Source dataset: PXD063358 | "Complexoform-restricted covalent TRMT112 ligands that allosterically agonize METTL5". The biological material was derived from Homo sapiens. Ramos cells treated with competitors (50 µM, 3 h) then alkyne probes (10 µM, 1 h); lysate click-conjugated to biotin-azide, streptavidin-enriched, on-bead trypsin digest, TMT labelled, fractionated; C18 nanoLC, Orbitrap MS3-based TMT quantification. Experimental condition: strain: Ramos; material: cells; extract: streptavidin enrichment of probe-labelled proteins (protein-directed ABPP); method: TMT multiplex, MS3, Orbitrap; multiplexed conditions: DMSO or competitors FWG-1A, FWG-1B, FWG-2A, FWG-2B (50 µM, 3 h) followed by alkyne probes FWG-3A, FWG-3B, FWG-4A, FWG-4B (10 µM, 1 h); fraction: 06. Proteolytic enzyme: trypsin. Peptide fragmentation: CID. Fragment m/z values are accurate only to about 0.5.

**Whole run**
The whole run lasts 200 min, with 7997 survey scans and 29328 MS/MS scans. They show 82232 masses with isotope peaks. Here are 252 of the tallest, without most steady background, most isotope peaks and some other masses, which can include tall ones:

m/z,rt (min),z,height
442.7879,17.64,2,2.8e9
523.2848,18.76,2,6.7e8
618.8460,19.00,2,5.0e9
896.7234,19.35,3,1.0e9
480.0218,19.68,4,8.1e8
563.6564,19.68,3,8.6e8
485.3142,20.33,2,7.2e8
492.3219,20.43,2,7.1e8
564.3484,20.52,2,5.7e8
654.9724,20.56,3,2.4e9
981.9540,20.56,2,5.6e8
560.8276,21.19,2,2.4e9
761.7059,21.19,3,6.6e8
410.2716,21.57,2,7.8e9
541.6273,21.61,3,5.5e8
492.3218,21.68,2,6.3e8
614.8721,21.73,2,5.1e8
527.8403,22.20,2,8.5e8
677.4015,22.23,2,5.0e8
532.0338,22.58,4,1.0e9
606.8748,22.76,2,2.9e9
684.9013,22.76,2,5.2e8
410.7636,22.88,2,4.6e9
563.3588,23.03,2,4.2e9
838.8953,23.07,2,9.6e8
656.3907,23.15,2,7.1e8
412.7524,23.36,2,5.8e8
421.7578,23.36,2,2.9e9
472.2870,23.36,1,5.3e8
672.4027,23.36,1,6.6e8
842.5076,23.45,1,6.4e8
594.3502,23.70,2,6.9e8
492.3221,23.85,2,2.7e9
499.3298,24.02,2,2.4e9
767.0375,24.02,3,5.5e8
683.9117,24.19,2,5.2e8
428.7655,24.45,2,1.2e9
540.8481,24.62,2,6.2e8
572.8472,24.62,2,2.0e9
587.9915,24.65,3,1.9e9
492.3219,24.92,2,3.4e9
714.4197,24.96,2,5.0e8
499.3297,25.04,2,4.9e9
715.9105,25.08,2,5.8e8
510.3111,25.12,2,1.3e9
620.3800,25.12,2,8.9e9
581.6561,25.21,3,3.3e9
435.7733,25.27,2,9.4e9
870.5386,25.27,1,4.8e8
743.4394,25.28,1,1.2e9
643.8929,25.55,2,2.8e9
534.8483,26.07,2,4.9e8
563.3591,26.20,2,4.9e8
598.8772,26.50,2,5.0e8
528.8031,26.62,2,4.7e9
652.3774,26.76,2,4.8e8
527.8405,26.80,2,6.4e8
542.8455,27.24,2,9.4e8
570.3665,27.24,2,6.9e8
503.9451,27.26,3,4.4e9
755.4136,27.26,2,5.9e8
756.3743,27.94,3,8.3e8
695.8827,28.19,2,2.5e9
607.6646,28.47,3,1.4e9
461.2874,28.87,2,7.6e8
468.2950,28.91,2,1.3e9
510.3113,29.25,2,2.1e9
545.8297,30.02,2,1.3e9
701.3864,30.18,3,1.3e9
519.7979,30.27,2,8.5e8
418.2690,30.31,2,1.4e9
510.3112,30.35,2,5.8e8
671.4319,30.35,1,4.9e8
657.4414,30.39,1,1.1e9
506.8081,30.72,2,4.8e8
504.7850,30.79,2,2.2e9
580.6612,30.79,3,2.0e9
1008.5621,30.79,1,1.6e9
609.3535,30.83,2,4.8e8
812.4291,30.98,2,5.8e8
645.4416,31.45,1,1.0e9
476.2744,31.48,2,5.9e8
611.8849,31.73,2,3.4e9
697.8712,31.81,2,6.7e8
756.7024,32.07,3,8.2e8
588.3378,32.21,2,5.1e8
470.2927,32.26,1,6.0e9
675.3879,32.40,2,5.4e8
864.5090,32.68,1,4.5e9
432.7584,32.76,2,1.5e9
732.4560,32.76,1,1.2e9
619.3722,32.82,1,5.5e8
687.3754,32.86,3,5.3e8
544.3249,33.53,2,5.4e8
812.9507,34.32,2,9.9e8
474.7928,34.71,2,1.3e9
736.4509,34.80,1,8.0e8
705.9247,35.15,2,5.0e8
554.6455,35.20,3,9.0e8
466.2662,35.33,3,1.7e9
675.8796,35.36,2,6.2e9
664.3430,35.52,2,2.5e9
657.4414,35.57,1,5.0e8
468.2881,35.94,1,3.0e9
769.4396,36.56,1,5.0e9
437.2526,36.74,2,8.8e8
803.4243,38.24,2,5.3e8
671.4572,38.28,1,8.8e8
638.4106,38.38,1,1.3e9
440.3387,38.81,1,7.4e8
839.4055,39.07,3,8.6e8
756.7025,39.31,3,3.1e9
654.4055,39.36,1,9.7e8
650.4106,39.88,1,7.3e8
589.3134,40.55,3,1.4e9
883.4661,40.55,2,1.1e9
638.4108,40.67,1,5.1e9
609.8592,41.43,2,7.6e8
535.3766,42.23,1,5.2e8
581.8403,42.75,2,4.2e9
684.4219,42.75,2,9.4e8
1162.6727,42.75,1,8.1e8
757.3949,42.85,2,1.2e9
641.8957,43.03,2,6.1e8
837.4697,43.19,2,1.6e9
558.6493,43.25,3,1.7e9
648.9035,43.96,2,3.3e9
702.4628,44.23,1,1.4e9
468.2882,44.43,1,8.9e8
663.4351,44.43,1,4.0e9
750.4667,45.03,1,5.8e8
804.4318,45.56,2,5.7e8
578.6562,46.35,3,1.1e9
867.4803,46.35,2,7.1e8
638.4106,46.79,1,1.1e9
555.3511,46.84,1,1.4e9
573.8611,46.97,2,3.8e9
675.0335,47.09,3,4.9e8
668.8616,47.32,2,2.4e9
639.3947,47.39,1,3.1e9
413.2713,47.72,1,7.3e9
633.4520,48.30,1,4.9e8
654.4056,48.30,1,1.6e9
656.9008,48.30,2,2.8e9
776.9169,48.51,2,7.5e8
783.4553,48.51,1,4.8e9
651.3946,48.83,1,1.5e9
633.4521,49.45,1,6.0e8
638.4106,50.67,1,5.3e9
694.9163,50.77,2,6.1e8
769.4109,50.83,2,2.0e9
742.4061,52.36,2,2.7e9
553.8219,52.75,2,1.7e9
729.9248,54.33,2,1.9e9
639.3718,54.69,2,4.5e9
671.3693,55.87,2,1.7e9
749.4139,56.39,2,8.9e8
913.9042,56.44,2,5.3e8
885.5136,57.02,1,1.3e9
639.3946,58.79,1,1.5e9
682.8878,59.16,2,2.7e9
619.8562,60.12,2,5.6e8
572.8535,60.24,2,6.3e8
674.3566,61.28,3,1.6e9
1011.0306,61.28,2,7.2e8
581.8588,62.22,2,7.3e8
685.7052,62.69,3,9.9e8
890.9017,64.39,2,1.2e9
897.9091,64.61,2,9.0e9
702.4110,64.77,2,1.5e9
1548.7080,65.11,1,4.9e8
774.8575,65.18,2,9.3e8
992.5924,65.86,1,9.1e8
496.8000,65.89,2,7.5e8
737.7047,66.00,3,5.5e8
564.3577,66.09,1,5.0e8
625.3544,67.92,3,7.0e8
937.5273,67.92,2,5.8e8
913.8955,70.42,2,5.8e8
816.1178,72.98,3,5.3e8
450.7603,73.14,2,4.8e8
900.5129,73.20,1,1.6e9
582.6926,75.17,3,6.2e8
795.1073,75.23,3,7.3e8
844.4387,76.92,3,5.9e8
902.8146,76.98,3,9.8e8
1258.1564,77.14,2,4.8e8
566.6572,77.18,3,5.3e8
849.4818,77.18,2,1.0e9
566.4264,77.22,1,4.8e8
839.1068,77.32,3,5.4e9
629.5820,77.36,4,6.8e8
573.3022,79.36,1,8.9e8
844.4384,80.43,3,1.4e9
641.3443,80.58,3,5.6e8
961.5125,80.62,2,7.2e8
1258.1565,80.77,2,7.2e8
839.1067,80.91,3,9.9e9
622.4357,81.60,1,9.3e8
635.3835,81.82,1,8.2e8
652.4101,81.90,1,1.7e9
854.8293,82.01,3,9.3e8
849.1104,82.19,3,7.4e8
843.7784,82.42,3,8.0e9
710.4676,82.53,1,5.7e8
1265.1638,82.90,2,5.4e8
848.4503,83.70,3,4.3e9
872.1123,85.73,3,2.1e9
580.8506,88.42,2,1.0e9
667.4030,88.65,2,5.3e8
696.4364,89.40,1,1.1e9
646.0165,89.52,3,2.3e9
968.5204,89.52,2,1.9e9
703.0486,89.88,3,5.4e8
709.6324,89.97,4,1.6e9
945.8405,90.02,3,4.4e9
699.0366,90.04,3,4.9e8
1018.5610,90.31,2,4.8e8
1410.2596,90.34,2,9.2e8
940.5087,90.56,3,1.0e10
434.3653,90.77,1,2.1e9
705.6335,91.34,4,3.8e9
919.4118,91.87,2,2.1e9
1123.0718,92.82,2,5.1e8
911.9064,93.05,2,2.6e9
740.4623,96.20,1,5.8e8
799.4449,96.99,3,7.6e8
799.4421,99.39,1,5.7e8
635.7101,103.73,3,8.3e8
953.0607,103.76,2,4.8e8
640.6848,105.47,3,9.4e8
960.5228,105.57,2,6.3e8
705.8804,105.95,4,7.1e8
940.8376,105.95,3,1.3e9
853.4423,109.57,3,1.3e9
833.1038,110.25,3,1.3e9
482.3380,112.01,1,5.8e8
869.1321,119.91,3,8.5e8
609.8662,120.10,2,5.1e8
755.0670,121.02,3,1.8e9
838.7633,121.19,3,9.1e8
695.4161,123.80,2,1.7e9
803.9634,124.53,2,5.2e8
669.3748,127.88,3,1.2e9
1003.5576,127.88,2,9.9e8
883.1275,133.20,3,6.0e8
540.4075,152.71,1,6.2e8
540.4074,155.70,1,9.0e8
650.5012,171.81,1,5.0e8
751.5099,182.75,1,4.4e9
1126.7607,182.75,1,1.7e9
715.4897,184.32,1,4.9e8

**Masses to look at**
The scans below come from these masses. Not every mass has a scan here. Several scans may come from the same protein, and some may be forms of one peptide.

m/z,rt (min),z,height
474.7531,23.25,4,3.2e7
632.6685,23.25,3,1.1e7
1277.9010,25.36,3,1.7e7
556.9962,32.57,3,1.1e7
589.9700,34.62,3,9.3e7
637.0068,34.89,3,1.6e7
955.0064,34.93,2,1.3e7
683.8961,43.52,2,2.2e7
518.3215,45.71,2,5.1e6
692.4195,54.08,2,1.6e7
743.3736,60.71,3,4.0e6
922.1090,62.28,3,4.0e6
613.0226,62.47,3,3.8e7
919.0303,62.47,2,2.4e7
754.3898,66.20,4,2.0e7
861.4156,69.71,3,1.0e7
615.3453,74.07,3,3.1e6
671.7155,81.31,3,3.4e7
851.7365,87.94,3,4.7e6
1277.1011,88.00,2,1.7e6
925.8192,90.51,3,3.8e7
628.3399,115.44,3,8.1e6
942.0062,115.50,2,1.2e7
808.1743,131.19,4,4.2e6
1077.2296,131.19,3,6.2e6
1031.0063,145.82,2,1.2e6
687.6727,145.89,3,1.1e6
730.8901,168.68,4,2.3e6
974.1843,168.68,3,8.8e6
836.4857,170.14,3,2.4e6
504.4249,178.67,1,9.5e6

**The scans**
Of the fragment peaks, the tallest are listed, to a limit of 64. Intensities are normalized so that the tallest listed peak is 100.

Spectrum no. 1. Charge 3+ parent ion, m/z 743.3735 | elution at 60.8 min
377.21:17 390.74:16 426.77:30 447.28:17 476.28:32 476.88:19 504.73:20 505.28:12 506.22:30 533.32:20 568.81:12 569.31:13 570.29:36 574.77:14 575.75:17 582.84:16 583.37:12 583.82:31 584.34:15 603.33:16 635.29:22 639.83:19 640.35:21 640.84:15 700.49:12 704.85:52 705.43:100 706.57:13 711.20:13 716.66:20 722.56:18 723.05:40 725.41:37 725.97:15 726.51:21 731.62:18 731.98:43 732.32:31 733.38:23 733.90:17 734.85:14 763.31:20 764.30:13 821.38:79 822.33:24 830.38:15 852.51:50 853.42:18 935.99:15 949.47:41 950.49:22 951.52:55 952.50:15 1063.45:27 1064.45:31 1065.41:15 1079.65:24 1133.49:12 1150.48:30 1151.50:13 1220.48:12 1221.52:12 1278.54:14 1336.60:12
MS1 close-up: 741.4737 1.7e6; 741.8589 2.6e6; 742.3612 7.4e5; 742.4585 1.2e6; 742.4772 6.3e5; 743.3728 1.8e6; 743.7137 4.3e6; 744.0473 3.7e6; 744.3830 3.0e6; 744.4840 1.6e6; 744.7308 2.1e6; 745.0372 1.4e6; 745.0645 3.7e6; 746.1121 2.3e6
Identified fragments: 390.74 (b4²⁺), 504.73 (b6²⁺), 506.22 (y4), 570.29 (b2), 603.33 (y5), 640.35 (b9²⁺), 763.31 (y6), 830.38 (y15²⁺), 949.47 (y8), 950.49 (y8 isotope), 1064.45 (y9), 1065.41 (y9 isotope), 1220.48 (y11), 1336.60 (b10)
Proposed peptide: (+304.21)-QHPLLDGVDGEC(+57.02)PFPSR, probability 99%

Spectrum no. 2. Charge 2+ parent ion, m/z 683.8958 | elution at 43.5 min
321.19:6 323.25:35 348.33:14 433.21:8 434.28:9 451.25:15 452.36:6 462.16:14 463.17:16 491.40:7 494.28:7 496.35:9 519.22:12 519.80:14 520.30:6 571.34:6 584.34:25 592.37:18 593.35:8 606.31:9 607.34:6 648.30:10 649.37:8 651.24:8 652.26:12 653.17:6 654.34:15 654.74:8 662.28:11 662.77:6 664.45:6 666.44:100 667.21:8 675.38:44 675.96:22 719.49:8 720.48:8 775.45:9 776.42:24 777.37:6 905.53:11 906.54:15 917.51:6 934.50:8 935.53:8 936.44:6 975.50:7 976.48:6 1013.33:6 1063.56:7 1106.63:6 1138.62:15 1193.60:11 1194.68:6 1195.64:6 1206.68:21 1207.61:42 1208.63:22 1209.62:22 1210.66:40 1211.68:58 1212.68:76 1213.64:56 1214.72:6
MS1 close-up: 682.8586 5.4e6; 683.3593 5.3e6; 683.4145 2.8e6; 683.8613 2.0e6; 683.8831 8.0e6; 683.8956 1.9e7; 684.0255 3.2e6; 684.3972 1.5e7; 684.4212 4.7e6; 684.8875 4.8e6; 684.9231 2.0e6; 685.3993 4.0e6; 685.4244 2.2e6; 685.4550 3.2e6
Identified fragments: 462.16 (y4), 606.31 (b3), 648.30 (y6), 719.49 (b4), 776.42 (b5), 777.37 (b5 isotope), 905.53 (b6), 975.50 (y9)
Proposed peptide: (+304.21)-STIIGESISR, probability 45%

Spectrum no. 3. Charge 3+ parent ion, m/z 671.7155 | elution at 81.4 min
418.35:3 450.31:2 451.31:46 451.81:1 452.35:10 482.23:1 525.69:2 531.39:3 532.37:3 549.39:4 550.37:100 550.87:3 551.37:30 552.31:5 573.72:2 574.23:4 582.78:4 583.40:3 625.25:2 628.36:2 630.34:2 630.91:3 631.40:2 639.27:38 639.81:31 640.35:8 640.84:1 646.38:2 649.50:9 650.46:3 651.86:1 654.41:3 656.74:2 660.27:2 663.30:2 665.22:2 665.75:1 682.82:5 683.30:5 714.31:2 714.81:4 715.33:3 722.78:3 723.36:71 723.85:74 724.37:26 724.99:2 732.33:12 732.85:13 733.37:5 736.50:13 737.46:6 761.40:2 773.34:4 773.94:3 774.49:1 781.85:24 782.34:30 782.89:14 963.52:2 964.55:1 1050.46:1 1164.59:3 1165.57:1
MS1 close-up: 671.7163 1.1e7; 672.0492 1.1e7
Identified fragments: 418.35 (b1), 451.31 (y1), 531.39 (b2), 550.37 (y2), 582.78 (b8²⁺), 628.36 (b3-H2O), 630.34 (b9-H2O²⁺), 639.27 (b9²⁺), 649.50 (y3), 650.46 (y3 isotope), 682.82 (b10²⁺), 723.36 (b11-H2O²⁺), 732.33 (b11²⁺), 736.50 (y4), 737.46 (y4 isotope), 761.40 (b4), 782.34 (b12²⁺), 1164.59 (b8)
Proposed peptide: (+304.21)-IIDDSDSNLSVVK(+304.21), probability 80%; or (+304.21)-ILDDSDSNLSVVK(+304.21), probability 20%

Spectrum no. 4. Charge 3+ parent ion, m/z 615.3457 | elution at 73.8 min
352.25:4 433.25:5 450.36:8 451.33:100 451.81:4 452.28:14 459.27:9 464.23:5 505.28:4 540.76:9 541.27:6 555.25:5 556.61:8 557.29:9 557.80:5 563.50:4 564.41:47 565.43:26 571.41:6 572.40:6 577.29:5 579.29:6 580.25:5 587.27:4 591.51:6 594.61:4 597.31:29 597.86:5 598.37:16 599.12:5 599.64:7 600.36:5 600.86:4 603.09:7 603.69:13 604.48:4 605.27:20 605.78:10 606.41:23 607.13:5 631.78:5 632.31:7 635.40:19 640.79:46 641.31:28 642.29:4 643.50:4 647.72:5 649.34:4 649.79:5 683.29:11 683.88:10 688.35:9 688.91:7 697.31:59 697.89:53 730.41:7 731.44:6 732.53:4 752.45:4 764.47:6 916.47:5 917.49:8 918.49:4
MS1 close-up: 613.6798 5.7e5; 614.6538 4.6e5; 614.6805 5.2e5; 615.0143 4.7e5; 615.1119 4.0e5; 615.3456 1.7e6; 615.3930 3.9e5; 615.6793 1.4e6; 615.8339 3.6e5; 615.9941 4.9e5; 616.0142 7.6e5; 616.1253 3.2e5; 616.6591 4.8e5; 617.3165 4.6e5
Identified fragments: 451.33 (y1), 540.76 (b6²⁺), 564.41 (y2), 605.27 (b7²⁺), 635.40 (y3), 641.31 (b8²⁺), 764.47 (y4)
Proposed peptide: (+304.21)-M(+15.99)IC(+57.02)QQVEAIK(+304.21), probability 99%

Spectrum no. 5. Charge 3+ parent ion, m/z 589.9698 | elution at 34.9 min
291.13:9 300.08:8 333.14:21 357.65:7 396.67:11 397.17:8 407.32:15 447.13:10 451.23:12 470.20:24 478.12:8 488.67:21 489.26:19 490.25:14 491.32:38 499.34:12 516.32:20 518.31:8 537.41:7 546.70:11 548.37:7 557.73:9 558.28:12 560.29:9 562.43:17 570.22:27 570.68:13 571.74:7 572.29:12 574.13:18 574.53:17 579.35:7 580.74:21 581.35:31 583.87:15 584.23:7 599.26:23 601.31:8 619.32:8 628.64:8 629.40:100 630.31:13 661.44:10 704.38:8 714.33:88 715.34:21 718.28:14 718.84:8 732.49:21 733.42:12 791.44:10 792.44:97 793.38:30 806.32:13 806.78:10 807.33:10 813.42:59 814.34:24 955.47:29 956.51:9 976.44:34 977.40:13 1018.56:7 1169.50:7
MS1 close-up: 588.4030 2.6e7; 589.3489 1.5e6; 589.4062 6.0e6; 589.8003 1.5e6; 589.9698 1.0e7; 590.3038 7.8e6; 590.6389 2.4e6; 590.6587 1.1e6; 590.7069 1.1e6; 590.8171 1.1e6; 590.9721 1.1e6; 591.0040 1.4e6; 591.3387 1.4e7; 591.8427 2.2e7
Identified fragments: 300.08 (y5²⁺), 333.14 (y3), 357.65 (y6²⁺), 407.32 (y7²⁺), 470.20 (y4), 478.12 (b6²⁺), 488.67 (y8²⁺), 516.32 (b3), 570.22 (y9²⁺), 584.23 (prec-H2O³⁺), 599.26 (y5), 629.40 (b4), 630.31 (b4 isotope), 714.33 (y6), 715.34 (y6 isotope), 718.28 (b10²⁺), 792.44 (b5), 793.38 (b5 isotope), 813.42 (y7), 814.34 (y7 isotope), 955.47 (b6), 956.51 (b6 isotope), 976.44 (y8), 977.40 (y8 isotope), 1169.50 (b8)
Proposed peptide: (+304.21)-GPGLYYVDEHGTR, probability 99%

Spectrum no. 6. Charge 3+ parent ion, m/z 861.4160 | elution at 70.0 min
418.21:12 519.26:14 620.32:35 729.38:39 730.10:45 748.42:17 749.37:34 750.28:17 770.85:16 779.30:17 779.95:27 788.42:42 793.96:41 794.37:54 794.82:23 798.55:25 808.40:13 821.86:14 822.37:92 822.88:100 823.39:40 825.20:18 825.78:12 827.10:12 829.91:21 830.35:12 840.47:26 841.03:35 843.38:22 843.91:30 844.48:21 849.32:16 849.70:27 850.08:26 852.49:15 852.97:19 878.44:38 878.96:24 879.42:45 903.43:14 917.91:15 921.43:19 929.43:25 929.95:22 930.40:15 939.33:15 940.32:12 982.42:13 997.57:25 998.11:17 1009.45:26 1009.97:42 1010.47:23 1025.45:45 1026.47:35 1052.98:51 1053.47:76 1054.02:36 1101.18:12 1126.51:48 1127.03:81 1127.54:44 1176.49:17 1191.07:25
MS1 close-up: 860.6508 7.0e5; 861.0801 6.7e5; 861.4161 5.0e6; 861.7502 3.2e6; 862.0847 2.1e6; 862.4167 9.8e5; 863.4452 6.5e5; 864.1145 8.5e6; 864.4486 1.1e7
Identified fragments: 418.21 (y4), 519.26 (y5), 620.32 (y6), 729.38 (y10²⁺), 749.37 (y7), 750.28 (y7 isotope), 779.30 (b11²⁺), 793.96 (y11²⁺), 808.40 (b7-H2O), 822.88 (y12²⁺), 852.97 (b12²⁺), 878.44 (y8), 879.42 (y13²⁺), 917.91 (b13²⁺), 921.43 (b8-H2O), 929.43 (y14²⁺), 939.33 (b8), 940.32 (b8 isotope), 982.42 (b14²⁺), 1009.97 (y15²⁺), 1025.45 (y9), 1026.47 (y9 isotope), 1053.47 (y16²⁺), 1127.03 (y17²⁺), 1176.49 (b18²⁺), 1191.07 (y18²⁺)
Proposed peptide: TTQFSC(+57.02)TLGEK(+304.21)FEETTADGR, probability 99%

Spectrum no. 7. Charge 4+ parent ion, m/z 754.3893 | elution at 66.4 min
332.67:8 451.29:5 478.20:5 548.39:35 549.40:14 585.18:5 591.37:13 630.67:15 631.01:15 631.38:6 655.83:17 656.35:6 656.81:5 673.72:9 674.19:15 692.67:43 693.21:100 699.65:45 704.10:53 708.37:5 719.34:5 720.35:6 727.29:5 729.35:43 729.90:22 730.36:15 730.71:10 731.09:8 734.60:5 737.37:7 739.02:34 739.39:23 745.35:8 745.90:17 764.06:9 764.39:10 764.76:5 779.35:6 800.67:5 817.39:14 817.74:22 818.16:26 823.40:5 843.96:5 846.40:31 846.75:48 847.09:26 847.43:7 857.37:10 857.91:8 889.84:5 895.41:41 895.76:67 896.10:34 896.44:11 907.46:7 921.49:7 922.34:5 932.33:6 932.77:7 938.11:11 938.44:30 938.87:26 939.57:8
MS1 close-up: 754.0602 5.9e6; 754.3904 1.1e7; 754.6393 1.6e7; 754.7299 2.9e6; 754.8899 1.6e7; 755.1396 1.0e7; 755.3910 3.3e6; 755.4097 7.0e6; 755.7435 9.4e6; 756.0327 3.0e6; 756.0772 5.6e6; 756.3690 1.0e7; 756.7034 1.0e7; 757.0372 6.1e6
Identified fragments: 451.29 (y1), 478.20 (b4), 591.37 (y8²⁺), 631.01 (y11³⁺), 655.83 (y9²⁺), 692.67 (y13³⁺), 729.35 (y10²⁺), 764.39 (y15³⁺), 817.74 (y16³⁺), 846.75 (y17³⁺), 895.76 (y18³⁺), 921.49 (b8-H2O), 938.44 (y19³⁺)
Proposed peptide: TTQFSC(+57.02)TLGEK(+304.21)FEETTADGRK(+304.21), probability 99%

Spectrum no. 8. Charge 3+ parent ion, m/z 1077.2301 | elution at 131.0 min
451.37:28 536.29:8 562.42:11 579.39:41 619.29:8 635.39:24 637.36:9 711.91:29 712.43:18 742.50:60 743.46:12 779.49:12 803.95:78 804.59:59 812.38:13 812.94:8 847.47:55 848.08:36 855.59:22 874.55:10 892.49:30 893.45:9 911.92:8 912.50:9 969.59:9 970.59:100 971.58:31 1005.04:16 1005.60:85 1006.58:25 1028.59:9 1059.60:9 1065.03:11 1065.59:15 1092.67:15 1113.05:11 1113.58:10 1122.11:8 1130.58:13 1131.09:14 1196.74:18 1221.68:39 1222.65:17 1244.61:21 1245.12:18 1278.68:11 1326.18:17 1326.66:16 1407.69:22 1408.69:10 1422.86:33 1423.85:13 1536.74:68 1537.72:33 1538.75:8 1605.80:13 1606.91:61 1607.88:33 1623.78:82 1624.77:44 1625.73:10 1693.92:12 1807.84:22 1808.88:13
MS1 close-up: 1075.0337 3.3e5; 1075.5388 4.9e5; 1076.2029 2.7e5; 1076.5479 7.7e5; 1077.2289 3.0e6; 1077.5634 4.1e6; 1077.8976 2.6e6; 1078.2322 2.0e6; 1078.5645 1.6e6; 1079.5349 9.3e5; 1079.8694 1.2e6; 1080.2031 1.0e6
Identified fragments: 451.37 (y1), 536.29 (b2), 562.42 (y2-NH3), 579.39 (y2), 635.39 (b3), 711.91 (y9²⁺), 742.50 (y3), 743.46 (y3 isotope), 779.49 (b5), 812.38 (b13²⁺), 847.47 (y12²⁺), 855.59 (y4), 874.55 (b6-H2O), 892.49 (b6), 893.45 (b6 isotope), 911.92 (y13²⁺), 970.59 (y5), 971.58 (y5 isotope), 1005.04 (y15²⁺), 1005.60 (b7), 1006.58 (b7 isotope), 1065.03 (b18-H2O²⁺), 1092.67 (b8), 1113.05 (y17²⁺), 1130.58 (b19²⁺), 1196.74 (y7), 1221.68 (b9), 1222.65 (b9 isotope), 1244.61 (b21²⁺), 1278.68 (b10), 1326.18 (b22²⁺), 1407.69 (b11), 1408.69 (b11 isotope), 1422.86 (y9), 1423.85 (y9 isotope), 1536.74 (b12), 1537.72 (b12 isotope), 1605.80 (b13-H2O), 1606.91 (y11), 1607.88 (y11 isotope), 1623.78 (b13), 1624.77 (b13 isotope), 1693.92 (y12), 1807.84 (b15), 1808.88 (b15 isotope)
Proposed peptide: (+304.21)-C(+57.02)AVGSILSEGEESPSPELIDLYQK(+304.21), probability 99%

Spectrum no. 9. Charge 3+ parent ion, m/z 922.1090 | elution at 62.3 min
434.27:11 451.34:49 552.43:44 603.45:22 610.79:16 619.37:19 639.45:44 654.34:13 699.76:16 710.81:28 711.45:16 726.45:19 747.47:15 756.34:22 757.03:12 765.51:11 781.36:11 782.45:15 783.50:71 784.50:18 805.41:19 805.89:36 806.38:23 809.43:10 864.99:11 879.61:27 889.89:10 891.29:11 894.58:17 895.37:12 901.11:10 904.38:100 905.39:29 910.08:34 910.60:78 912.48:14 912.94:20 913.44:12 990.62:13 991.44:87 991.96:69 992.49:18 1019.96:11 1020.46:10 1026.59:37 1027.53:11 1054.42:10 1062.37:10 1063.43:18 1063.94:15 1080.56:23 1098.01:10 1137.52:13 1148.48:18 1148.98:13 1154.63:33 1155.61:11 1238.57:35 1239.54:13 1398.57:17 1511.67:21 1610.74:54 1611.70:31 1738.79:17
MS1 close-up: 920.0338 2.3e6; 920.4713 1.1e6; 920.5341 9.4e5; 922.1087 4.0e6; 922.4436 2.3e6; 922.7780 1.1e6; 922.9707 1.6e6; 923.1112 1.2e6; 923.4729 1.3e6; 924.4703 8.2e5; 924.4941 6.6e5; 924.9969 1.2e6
Identified fragments: 434.27 (b1), 451.34 (y1), 552.43 (y2), 619.37 (b3), 639.45 (y3), 699.76 (b9²⁺), 726.45 (y4), 747.47 (b10-H2O²⁺), 756.34 (b10²⁺), 765.51 (y5-H2O), 783.50 (y5), 784.50 (y5 isotope), 805.41 (b4), 805.89 (b11²⁺), 894.58 (y6-H2O), 912.48 (y6), 991.44 (b14²⁺), 1019.96 (b15²⁺), 1026.59 (y7), 1027.53 (y7 isotope), 1063.43 (b16²⁺ or b6-NH3), 1080.56 (b6), 1098.01 (b17-H2O²⁺), 1137.52 (y17²⁺), 1154.63 (y8), 1155.61 (y8 isotope), 1238.57 (b8), 1239.54 (b8 isotope), 1398.57 (b9), 1511.67 (b10), 1610.74 (b11), 1611.70 (b11 isotope), 1738.79 (b12)
Proposed peptide: (+304.21)-EGQWDC(+57.02)SAC(+57.02)LVQNEGSSTK(+304.21), probability 99%

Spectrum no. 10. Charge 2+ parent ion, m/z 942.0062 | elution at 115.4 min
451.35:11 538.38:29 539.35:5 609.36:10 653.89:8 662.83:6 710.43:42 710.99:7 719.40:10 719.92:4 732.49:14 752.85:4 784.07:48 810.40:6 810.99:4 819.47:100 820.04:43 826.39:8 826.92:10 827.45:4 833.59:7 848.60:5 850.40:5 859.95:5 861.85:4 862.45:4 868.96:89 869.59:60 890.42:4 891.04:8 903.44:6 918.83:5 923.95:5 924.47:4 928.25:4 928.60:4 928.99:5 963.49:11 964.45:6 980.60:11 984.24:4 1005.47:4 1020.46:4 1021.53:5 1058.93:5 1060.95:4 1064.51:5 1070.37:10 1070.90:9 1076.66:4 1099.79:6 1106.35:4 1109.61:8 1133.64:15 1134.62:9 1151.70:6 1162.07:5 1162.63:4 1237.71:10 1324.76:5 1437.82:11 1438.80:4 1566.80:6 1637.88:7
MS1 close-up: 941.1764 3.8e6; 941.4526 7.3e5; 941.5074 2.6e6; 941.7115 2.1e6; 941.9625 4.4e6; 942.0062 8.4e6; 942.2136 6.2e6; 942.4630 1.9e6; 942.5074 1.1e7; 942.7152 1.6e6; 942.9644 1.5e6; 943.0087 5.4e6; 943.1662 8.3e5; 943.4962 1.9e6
Identified fragments: 732.49 (b5), 833.59 (b6), 903.44 (y8), 980.60 (b7), 1109.61 (b8), 1133.64 (y10-H2O), 1134.62 (y10-H2O isotope), 1151.70 (y10), 1237.71 (b9), 1324.76 (b10), 1437.82 (b11), 1438.80 (b11 isotope), 1566.80 (b12), 1637.88 (b13)
Proposed peptide: (+304.21)-GIGTVTFEQSIEAVQ, probability 90%

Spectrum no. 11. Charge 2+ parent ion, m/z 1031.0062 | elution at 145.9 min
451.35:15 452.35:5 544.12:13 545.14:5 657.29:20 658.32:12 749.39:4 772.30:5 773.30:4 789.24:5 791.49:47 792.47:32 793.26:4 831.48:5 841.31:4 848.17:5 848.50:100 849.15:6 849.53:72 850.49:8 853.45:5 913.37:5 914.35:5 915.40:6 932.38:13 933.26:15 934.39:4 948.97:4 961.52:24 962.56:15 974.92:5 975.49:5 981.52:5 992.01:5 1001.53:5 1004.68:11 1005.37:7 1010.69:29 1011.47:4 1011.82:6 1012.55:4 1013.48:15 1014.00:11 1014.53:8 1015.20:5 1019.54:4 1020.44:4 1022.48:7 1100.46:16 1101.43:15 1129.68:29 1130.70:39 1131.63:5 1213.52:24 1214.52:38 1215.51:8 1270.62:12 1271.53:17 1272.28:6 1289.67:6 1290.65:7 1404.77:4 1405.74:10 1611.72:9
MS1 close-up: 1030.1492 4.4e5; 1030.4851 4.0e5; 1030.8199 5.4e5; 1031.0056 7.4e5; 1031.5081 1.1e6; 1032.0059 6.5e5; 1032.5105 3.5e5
Identified fragments: 451.35 (y1), 452.35 (y1 isotope), 544.12 (b4), 545.14 (b4 isotope), 657.29 (b5), 772.30 (b6), 791.49 (y4), 831.48 (y5-NH3), 848.50 (y5), 932.38 (b7), 961.52 (y6), 962.56 (y6 isotope), 1100.46 (b9), 1129.68 (y8), 1213.52 (b10), 1270.62 (b11), 1289.67 (y9), 1404.77 (y10)
Proposed peptide: (+42.01)-AEDWLDC(+57.02)PALGPGWK(+304.21), probability 99%

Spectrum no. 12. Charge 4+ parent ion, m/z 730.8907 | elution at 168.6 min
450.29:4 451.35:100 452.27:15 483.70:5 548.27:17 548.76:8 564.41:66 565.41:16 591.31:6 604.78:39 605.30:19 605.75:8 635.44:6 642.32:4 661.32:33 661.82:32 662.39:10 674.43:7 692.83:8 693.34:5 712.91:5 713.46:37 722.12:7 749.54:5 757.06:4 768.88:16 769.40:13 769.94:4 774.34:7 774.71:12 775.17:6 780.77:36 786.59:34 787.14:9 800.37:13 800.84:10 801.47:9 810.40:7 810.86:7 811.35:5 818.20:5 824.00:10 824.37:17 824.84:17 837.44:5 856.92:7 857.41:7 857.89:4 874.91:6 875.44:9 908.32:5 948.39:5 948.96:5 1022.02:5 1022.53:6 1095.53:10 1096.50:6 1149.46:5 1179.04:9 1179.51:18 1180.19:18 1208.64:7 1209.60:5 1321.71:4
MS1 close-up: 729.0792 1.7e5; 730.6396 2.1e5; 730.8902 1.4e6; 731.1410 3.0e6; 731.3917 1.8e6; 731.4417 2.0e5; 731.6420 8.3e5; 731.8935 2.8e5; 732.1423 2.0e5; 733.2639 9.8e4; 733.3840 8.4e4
Identified fragments: 451.35 (y1), 452.27 (y1 isotope), 548.27 (b6²⁺), 564.41 (y2), 565.41 (y2 isotope), 604.78 (b7²⁺), 635.44 (y3), 642.32 (y8²⁺), 674.43 (b3), 692.83 (y9²⁺), 749.54 (y4), 768.88 (b10²⁺), 800.37 (y11²⁺), 837.44 (b4), 856.92 (y12²⁺), 1022.02 (b14²⁺), 1095.53 (b6), 1096.50 (b6 isotope), 1179.04 (b17²⁺ or y17-H2O²⁺), 1208.64 (b7), 1209.60 (b7 isotope), 1321.71 (b8)
Proposed peptide: (+304.21)-LQQYEEIIQSTEEFENALK(+304.21), probability 99%

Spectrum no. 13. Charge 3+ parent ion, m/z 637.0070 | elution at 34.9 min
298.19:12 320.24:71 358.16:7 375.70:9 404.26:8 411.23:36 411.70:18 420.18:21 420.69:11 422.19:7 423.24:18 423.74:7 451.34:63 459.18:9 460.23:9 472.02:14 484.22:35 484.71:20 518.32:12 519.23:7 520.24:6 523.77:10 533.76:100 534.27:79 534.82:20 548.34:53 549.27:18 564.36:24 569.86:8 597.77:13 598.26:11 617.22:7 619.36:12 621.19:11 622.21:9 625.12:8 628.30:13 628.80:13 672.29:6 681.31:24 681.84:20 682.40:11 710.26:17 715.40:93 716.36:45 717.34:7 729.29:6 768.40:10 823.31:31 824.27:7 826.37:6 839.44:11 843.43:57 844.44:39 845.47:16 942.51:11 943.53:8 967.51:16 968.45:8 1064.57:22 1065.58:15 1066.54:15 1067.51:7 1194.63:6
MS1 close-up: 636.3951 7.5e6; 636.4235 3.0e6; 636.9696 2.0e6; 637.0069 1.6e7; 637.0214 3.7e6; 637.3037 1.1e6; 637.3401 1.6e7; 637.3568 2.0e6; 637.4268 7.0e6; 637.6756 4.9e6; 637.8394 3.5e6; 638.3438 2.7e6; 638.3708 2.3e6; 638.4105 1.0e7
Identified fragments: 358.16 (y7²⁺), 404.26 (y4), 422.19 (y8²⁺), 472.02 (y9²⁺), 484.22 (b7²⁺), 518.32 (b3), 533.76 (b8²⁺), 597.77 (b9²⁺), 681.31 (b4), 715.40 (y7), 716.36 (y7 isotope), 768.40 (b5), 826.37 (y8-NH3), 839.44 (b6), 843.43 (y8), 844.44 (y8 isotope), 942.51 (y9), 943.53 (y9 isotope), 967.51 (b7), 968.45 (b7 isotope), 1066.54 (b8), 1067.51 (b8 isotope), 1194.63 (b9)
Proposed peptide: (+304.21)-AAAYSAQVQPVDGATR, probability 99%

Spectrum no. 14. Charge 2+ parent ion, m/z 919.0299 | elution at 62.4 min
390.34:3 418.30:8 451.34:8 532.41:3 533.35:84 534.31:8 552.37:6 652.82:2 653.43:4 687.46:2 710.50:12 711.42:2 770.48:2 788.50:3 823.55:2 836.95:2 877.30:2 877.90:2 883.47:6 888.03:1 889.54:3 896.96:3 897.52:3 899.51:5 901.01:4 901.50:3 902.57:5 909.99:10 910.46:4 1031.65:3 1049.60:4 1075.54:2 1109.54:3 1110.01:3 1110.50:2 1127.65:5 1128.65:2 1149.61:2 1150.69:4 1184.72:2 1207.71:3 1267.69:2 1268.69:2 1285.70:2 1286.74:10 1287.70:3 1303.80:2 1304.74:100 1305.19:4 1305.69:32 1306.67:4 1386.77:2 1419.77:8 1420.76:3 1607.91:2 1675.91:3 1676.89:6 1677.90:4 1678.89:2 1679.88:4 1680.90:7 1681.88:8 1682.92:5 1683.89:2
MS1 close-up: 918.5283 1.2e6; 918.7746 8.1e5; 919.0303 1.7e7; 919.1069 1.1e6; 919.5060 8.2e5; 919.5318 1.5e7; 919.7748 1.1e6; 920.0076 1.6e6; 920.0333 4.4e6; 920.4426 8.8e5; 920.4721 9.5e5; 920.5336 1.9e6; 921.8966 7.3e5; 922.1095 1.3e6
Identified fragments: 390.34 (a1), 418.30 (b1), 451.34 (y1), 533.35 (b2), 552.37 (y2), 652.82 (y10²⁺), 653.43 (y3), 687.46 (b4), 710.50 (y4), 711.42 (y4 isotope), 770.48 (b5-H2O), 788.50 (b5), 823.55 (y5), 889.54 (a6), 899.51 (b6-H2O), 902.57 (y6-H2O), 909.99 (prec-H2O²⁺), 1031.65 (y7-H2O), 1049.60 (y7), 1109.54 (b8-H2O), 1127.65 (b8), 1128.65 (b8 isotope), 1150.69 (y8), 1184.72 (b9), 1207.71 (y9), 1267.69 (b10-H2O), 1285.70 (b10), 1286.74 (y10-H2O), 1304.74 (y10), 1386.77 (b11), 1419.77 (y11), 1420.76 (y11 isotope)
Proposed peptide: (+304.21)-LDPGTEPLGTTK(+304.21), probability 99%

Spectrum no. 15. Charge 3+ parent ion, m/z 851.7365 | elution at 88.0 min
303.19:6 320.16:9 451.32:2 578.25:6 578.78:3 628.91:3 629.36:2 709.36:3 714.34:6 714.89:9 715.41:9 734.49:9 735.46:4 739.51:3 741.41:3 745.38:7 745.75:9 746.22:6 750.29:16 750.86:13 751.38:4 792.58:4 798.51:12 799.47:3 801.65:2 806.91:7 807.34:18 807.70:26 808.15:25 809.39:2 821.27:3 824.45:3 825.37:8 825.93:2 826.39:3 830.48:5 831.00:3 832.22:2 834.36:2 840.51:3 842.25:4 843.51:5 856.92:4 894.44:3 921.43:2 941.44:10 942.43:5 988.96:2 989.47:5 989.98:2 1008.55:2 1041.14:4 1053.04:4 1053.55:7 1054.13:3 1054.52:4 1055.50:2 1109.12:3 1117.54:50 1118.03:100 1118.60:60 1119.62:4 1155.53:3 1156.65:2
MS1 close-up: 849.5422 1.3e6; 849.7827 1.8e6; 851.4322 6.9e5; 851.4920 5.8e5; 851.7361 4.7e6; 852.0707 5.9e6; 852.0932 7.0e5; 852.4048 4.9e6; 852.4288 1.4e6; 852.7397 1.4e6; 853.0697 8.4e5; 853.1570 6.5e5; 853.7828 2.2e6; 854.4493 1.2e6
Identified fragments: 320.16 (y2), 714.34 (y5), 714.89 (b10²⁺), 734.49 (b4), 735.46 (b4 isotope), 750.29 (b11²⁺), 807.34 (b12²⁺), 824.45 (y6-H2O), 825.37 (y6-NH3), 830.48 (y14²⁺), 842.25 (y6), 894.44 (b5), 941.44 (y7), 942.43 (y7 isotope), 1008.55 (b6), 1053.04 (b16²⁺), 1118.03 (b17²⁺), 1155.53 (b7), 1156.65 (b7 isotope)
Proposed peptide: (+304.21)-TQTVC(+57.02)NFTDGALVQHQEWD, probability 99%

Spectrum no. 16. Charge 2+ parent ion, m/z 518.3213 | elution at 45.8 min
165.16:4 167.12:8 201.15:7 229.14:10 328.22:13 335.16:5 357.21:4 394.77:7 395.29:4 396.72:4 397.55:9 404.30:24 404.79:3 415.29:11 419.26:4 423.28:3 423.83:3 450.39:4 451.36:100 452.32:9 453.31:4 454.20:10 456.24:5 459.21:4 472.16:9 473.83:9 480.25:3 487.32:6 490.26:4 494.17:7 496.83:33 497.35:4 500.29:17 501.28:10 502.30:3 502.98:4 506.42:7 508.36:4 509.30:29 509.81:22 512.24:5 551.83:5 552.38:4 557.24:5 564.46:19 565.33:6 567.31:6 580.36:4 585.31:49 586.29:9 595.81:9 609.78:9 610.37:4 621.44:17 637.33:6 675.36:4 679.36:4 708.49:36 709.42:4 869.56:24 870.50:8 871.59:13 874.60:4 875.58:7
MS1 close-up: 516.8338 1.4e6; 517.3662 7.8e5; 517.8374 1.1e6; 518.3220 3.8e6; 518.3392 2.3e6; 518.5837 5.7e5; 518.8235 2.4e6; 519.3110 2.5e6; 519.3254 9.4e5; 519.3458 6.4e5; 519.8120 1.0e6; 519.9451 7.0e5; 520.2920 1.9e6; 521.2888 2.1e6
Identified fragments: 201.15 (a2), 229.14 (b2), 328.22 (b3), 404.30 (y5²⁺), 415.29 (b4), 451.36 (y1), 452.32 (y1 isotope), 454.20 (b5-H2O), 472.16 (b5), 509.30 (prec-H2O²⁺), 564.46 (y2), 565.33 (y2 isotope), 567.31 (b6-H2O), 585.31 (b6), 586.29 (b6 isotope), 621.44 (y3), 708.49 (y4), 709.42 (y4 isotope)
Proposed peptide: DIVSGLK(+304.21), probability 90%; or DLVSGLK(+304.21), probability 5%

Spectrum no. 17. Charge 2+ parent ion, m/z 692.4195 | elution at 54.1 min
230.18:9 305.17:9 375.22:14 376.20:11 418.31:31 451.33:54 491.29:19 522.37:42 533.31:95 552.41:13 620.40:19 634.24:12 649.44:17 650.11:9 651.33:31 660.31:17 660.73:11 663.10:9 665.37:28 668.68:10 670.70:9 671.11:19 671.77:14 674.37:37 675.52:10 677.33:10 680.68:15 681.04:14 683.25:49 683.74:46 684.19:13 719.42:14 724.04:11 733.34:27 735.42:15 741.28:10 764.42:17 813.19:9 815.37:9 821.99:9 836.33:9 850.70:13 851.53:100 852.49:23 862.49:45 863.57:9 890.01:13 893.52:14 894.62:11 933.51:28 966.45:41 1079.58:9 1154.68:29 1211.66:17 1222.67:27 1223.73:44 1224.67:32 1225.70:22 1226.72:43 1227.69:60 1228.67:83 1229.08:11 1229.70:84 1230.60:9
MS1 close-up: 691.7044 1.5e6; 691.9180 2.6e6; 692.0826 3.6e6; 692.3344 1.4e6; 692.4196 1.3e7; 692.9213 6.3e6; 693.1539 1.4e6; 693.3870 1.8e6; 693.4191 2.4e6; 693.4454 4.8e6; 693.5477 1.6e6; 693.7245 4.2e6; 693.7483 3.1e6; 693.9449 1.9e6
Identified fragments: 418.31 (b1), 451.33 (y1), 522.37 (y2), 533.31 (b2), 620.40 (b3), 651.33 (y3), 683.25 (prec-H2O²⁺), 733.34 (b4), 764.42 (y4), 851.53 (y5), 852.49 (y5 isotope), 862.49 (b5), 863.57 (b5 isotope), 933.51 (b6), 966.45 (y6)
Proposed peptide: (+304.21)-LDSIEAK(+304.21), probability 99%

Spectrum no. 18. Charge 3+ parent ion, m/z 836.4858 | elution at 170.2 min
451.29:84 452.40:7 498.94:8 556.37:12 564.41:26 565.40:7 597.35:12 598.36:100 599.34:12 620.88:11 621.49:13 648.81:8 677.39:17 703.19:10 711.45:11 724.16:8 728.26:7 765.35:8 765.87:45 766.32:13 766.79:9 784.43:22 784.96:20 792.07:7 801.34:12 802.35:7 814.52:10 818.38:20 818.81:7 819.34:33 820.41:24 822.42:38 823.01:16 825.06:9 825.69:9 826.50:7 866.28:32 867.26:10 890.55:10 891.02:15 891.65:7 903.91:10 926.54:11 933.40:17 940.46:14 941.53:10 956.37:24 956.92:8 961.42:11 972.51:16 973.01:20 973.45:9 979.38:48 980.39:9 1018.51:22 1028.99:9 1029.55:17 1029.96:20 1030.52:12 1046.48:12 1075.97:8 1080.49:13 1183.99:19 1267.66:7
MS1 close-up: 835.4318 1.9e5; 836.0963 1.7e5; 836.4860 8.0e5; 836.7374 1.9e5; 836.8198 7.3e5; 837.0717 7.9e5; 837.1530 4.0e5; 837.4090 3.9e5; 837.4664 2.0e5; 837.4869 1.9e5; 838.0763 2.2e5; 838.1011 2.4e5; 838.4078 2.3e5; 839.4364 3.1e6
Identified fragments: 451.29 (y1), 452.40 (y1 isotope), 498.94 (y3²⁺), 556.37 (y4²⁺ or y9³⁺), 564.41 (y2), 565.40 (y2 isotope), 620.88 (y5²⁺), 677.39 (y6²⁺), 728.26 (b7), 784.43 (y8²⁺), 891.02 (y10²⁺), 926.54 (y11²⁺), 940.46 (b9), 941.53 (b9 isotope), 972.51 (b15²⁺), 1029.55 (b16²⁺), 1267.66 (b12)
Proposed peptide: DLADELALVDVIEDK(+304.21)LK(+304.21), probability 99%

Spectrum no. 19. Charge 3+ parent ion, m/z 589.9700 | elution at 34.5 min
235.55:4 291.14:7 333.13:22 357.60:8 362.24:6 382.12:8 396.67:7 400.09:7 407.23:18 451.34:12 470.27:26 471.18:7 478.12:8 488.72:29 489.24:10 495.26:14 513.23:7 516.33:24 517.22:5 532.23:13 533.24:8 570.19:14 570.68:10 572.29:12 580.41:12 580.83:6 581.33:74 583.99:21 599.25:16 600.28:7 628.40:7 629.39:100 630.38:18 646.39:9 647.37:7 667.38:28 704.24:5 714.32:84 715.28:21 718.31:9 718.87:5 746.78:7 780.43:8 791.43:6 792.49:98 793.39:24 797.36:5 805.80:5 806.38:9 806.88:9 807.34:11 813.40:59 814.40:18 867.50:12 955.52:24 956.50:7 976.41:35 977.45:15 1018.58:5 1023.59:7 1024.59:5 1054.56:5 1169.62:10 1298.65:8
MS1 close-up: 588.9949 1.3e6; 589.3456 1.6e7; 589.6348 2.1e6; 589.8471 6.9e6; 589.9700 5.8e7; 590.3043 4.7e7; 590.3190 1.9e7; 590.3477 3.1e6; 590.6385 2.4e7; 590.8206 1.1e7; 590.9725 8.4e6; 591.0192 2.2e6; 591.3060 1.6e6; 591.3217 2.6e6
Same precursor as scan 5 and at about the same time. Shared peaks include that scan's y5, y6, y6²⁺, y7, y7²⁺, y8, y8²⁺ and y9²⁺.
Identified fragments: 235.55 (y4²⁺), 333.13 (y3), 357.60 (y6²⁺), 362.24 (b1), 407.23 (y7²⁺), 470.27 (y4), 471.18 (y4 isotope), 478.12 (b6²⁺), 488.72 (y8²⁺), 516.33 (b3), 517.22 (b3 isotope), 570.19 (y9²⁺), 581.33 (y5-H2O), 583.99 (prec-H2O³⁺), 599.25 (y5), 600.28 (y5 isotope), 629.39 (b4), 630.38 (b4 isotope), 646.39 (y11-H2O²⁺), 714.32 (y6), 715.28 (y6 isotope), 718.31 (b10²⁺), 746.78 (b11²⁺), 792.49 (b5), 793.39 (b5 isotope), 797.36 (b12²⁺), 813.40 (y7), 814.40 (y7 isotope), 955.52 (b6), 956.50 (b6 isotope), 976.41 (y8), 977.45 (y8 isotope), 1054.56 (b7), 1169.62 (b8), 1298.65 (b9)
Proposed peptide: (+304.21)-GPGLYYVDEHGTR, probability 99%

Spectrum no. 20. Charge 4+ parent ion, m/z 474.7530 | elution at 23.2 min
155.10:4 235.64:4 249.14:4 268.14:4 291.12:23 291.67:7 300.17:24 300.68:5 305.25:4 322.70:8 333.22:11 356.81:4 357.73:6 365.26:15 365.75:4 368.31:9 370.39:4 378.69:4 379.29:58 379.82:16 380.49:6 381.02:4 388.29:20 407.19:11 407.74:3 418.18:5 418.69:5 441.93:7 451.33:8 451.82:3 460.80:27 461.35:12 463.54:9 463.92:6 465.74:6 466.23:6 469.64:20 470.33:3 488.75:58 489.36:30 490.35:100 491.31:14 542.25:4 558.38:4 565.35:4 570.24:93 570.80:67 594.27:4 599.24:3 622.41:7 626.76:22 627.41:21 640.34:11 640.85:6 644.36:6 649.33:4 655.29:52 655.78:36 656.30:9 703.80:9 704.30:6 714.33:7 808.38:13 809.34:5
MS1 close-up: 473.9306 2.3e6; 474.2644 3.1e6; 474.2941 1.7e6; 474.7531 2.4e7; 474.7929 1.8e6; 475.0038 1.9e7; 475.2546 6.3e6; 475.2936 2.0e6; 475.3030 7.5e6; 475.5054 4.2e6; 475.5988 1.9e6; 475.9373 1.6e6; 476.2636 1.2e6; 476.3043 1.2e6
Relative to scan 19, this peptide measures about 128.09 Da heavier. The peaks in common include scan 19's y3, y5, y6, y7²⁺ and y9²⁺. Shifted by that mass: scan 19's b1 to 490.35 (b2 here), b3 to 644.36 (b4 here).
Identified fragments: 300.17 (y5²⁺), 333.22 (y3), 379.29 (b5²⁺), 407.19 (y7²⁺), 460.80 (b6²⁺), 469.64 (y12³⁺), 488.75 (y8²⁺ or y13³⁺), 490.35 (b2), 491.31 (b2 isotope), 570.24 (y9²⁺), 599.24 (y5), 626.76 (y10²⁺), 640.34 (b9-H2O²⁺), 644.36 (b4), 649.33 (b9²⁺), 655.29 (y11²⁺), 703.80 (y12²⁺), 714.33 (y6)
Proposed peptide: K(+304.21)GPGLYYVDEHGTR, probability 98%

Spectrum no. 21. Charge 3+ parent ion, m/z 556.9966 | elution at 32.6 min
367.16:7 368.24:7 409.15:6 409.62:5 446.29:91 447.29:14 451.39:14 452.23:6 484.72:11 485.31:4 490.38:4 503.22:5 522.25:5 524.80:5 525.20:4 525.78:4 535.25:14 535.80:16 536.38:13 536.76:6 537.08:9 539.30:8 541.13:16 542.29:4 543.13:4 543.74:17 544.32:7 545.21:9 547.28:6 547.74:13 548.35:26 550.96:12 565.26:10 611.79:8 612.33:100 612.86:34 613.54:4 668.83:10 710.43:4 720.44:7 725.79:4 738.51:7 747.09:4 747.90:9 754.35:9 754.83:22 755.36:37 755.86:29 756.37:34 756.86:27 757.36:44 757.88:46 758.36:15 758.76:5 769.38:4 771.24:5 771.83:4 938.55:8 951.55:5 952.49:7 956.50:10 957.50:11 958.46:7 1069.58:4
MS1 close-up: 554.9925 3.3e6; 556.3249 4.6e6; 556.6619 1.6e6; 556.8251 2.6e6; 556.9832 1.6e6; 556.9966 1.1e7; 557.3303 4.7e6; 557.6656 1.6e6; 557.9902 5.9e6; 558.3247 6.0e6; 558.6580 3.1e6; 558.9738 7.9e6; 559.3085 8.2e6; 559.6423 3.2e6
Identified fragments: 446.29 (y4), 447.29 (y4 isotope), 547.28 (b2), 550.96 (prec-H2O³⁺), 612.33 (b5²⁺), 668.83 (b6²⁺), 747.90 (b8²⁺)
Proposed peptide: (+304.21)-LEK(+304.21)EDLGTR, probability 95%

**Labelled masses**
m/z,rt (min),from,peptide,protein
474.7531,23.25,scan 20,K(+304.21)GPGLYYVDEHGTR,PSMB8
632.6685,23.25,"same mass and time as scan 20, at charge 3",K(+304.21)GPGLYYVDEHGTR,PSMB8
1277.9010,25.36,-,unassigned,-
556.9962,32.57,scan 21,(+304.21)-LEK(+304.21)EDLGTR,ZW10
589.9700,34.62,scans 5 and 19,(+304.21)-GPGLYYVDEHGTR,PSMB8
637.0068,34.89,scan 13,(+304.21)-AAAYSAQVQPVDGATR,C8orf33
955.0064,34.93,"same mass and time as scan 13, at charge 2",(+304.21)-AAAYSAQVQPVDGATR,C8orf33
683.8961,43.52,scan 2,(+304.21)-STIIGESISR (only a guess),"RARS1, if the peptide is right"
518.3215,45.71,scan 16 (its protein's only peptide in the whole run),DIVSGLK(+304.21),ARHGDIB (or a close relative) (rests on one peptide)
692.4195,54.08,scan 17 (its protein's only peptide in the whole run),(+304.21)-LDSIEAK(+304.21),BANP (rests on one peptide)
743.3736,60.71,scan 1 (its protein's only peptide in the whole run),(+304.21)-QHPLLDGVDGEC(+57.02)PFPSR,LRCH3 (rests on one peptide)
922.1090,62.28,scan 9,(+304.21)-EGQWDC(+57.02)SAC(+57.02)LVQNEGSSTK(+304.21),RANBP2
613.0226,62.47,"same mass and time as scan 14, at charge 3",(+304.21)-LDPGTEPLGTTK(+304.21),TEX264
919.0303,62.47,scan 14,(+304.21)-LDPGTEPLGTTK(+304.21),TEX264
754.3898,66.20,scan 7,TTQFSC(+57.02)TLGEK(+304.21)FEETTADGRK(+304.21),FABP5
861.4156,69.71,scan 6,TTQFSC(+57.02)TLGEK(+304.21)FEETTADGR,FABP5
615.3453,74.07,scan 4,(+304.21)-M(+15.99)IC(+57.02)QQVEAIK(+304.21),RANBP2 (or a close relative)
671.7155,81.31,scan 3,(+304.21)-IIDDSDSNLSVVK(+304.21) (I or L uncertain),RANBP2 (or a close relative)
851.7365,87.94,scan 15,(+304.21)-TQTVC(+57.02)NFTDGALVQHQEWD,FABP5 (or a close relative)
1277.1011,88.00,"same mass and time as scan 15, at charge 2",(+304.21)-TQTVC(+57.02)NFTDGALVQHQEWD,FABP5 (or a close relative)
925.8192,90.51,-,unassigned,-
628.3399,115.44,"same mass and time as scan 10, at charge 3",(+304.21)-GIGTVTFEQSIEAVQ,HNRNPM
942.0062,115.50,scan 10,(+304.21)-GIGTVTFEQSIEAVQ,HNRNPM
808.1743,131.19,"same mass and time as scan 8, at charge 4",(+304.21)-C(+57.02)AVGSILSEGEESPSPELIDLYQK(+304.21),TEX264
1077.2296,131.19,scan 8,(+304.21)-C(+57.02)AVGSILSEGEESPSPELIDLYQK(+304.21),TEX264
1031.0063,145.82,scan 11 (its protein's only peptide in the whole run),(+42.01)-AEDWLDC(+57.02)PALGPGWK(+304.21),MBD1 (rests on one peptide)
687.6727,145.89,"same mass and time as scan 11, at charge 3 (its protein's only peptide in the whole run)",(+42.01)-AEDWLDC(+57.02)PALGPGWK(+304.21),MBD1 (rests on one peptide)
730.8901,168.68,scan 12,(+304.21)-LQQYEEIIQSTEEFENALK(+304.21),ZW10
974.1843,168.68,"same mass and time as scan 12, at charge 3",(+304.21)-LQQYEEIIQSTEEFENALK(+304.21),ZW10
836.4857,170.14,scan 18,DLADELALVDVIEDK(+304.21)LK(+304.21),LDHA
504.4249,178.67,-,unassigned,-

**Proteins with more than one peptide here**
- Scans 3, 4 and 9: 3 peptides of E3 SUMO-protein ligase RanBP2 (RANBP2, P49792). These scans cover residues 721-733, 813-822 and 1480-1498 of its 3224 residues. 2 of the peptides could also come from a close relative.
- Scans 5, 19 and 20: 2 peptides of Proteasome subunit beta type-8 (PSMB8, P28062). These scans cover residues 179-192 of its 276 residues.
- Scans 6, 7 and 15: 3 peptides of Fatty acid-binding protein 5 (FABP5, Q01469). These scans cover residues 62-101 of its 135 residues. 1 of the peptides could also come from a close relative.
- Scans 8 and 14: 2 peptides of Testis-expressed protein 264 (TEX264, Q9Y6I9). These scans cover residues 94-117 and 289-300 of its 313 residues.
- Scans 12 and 21: 2 peptides of Centromere/kinetochore protein zw10 homolog (ZW10, O43264). These scans cover residues 15-23 and 358-376 of its 779 residues.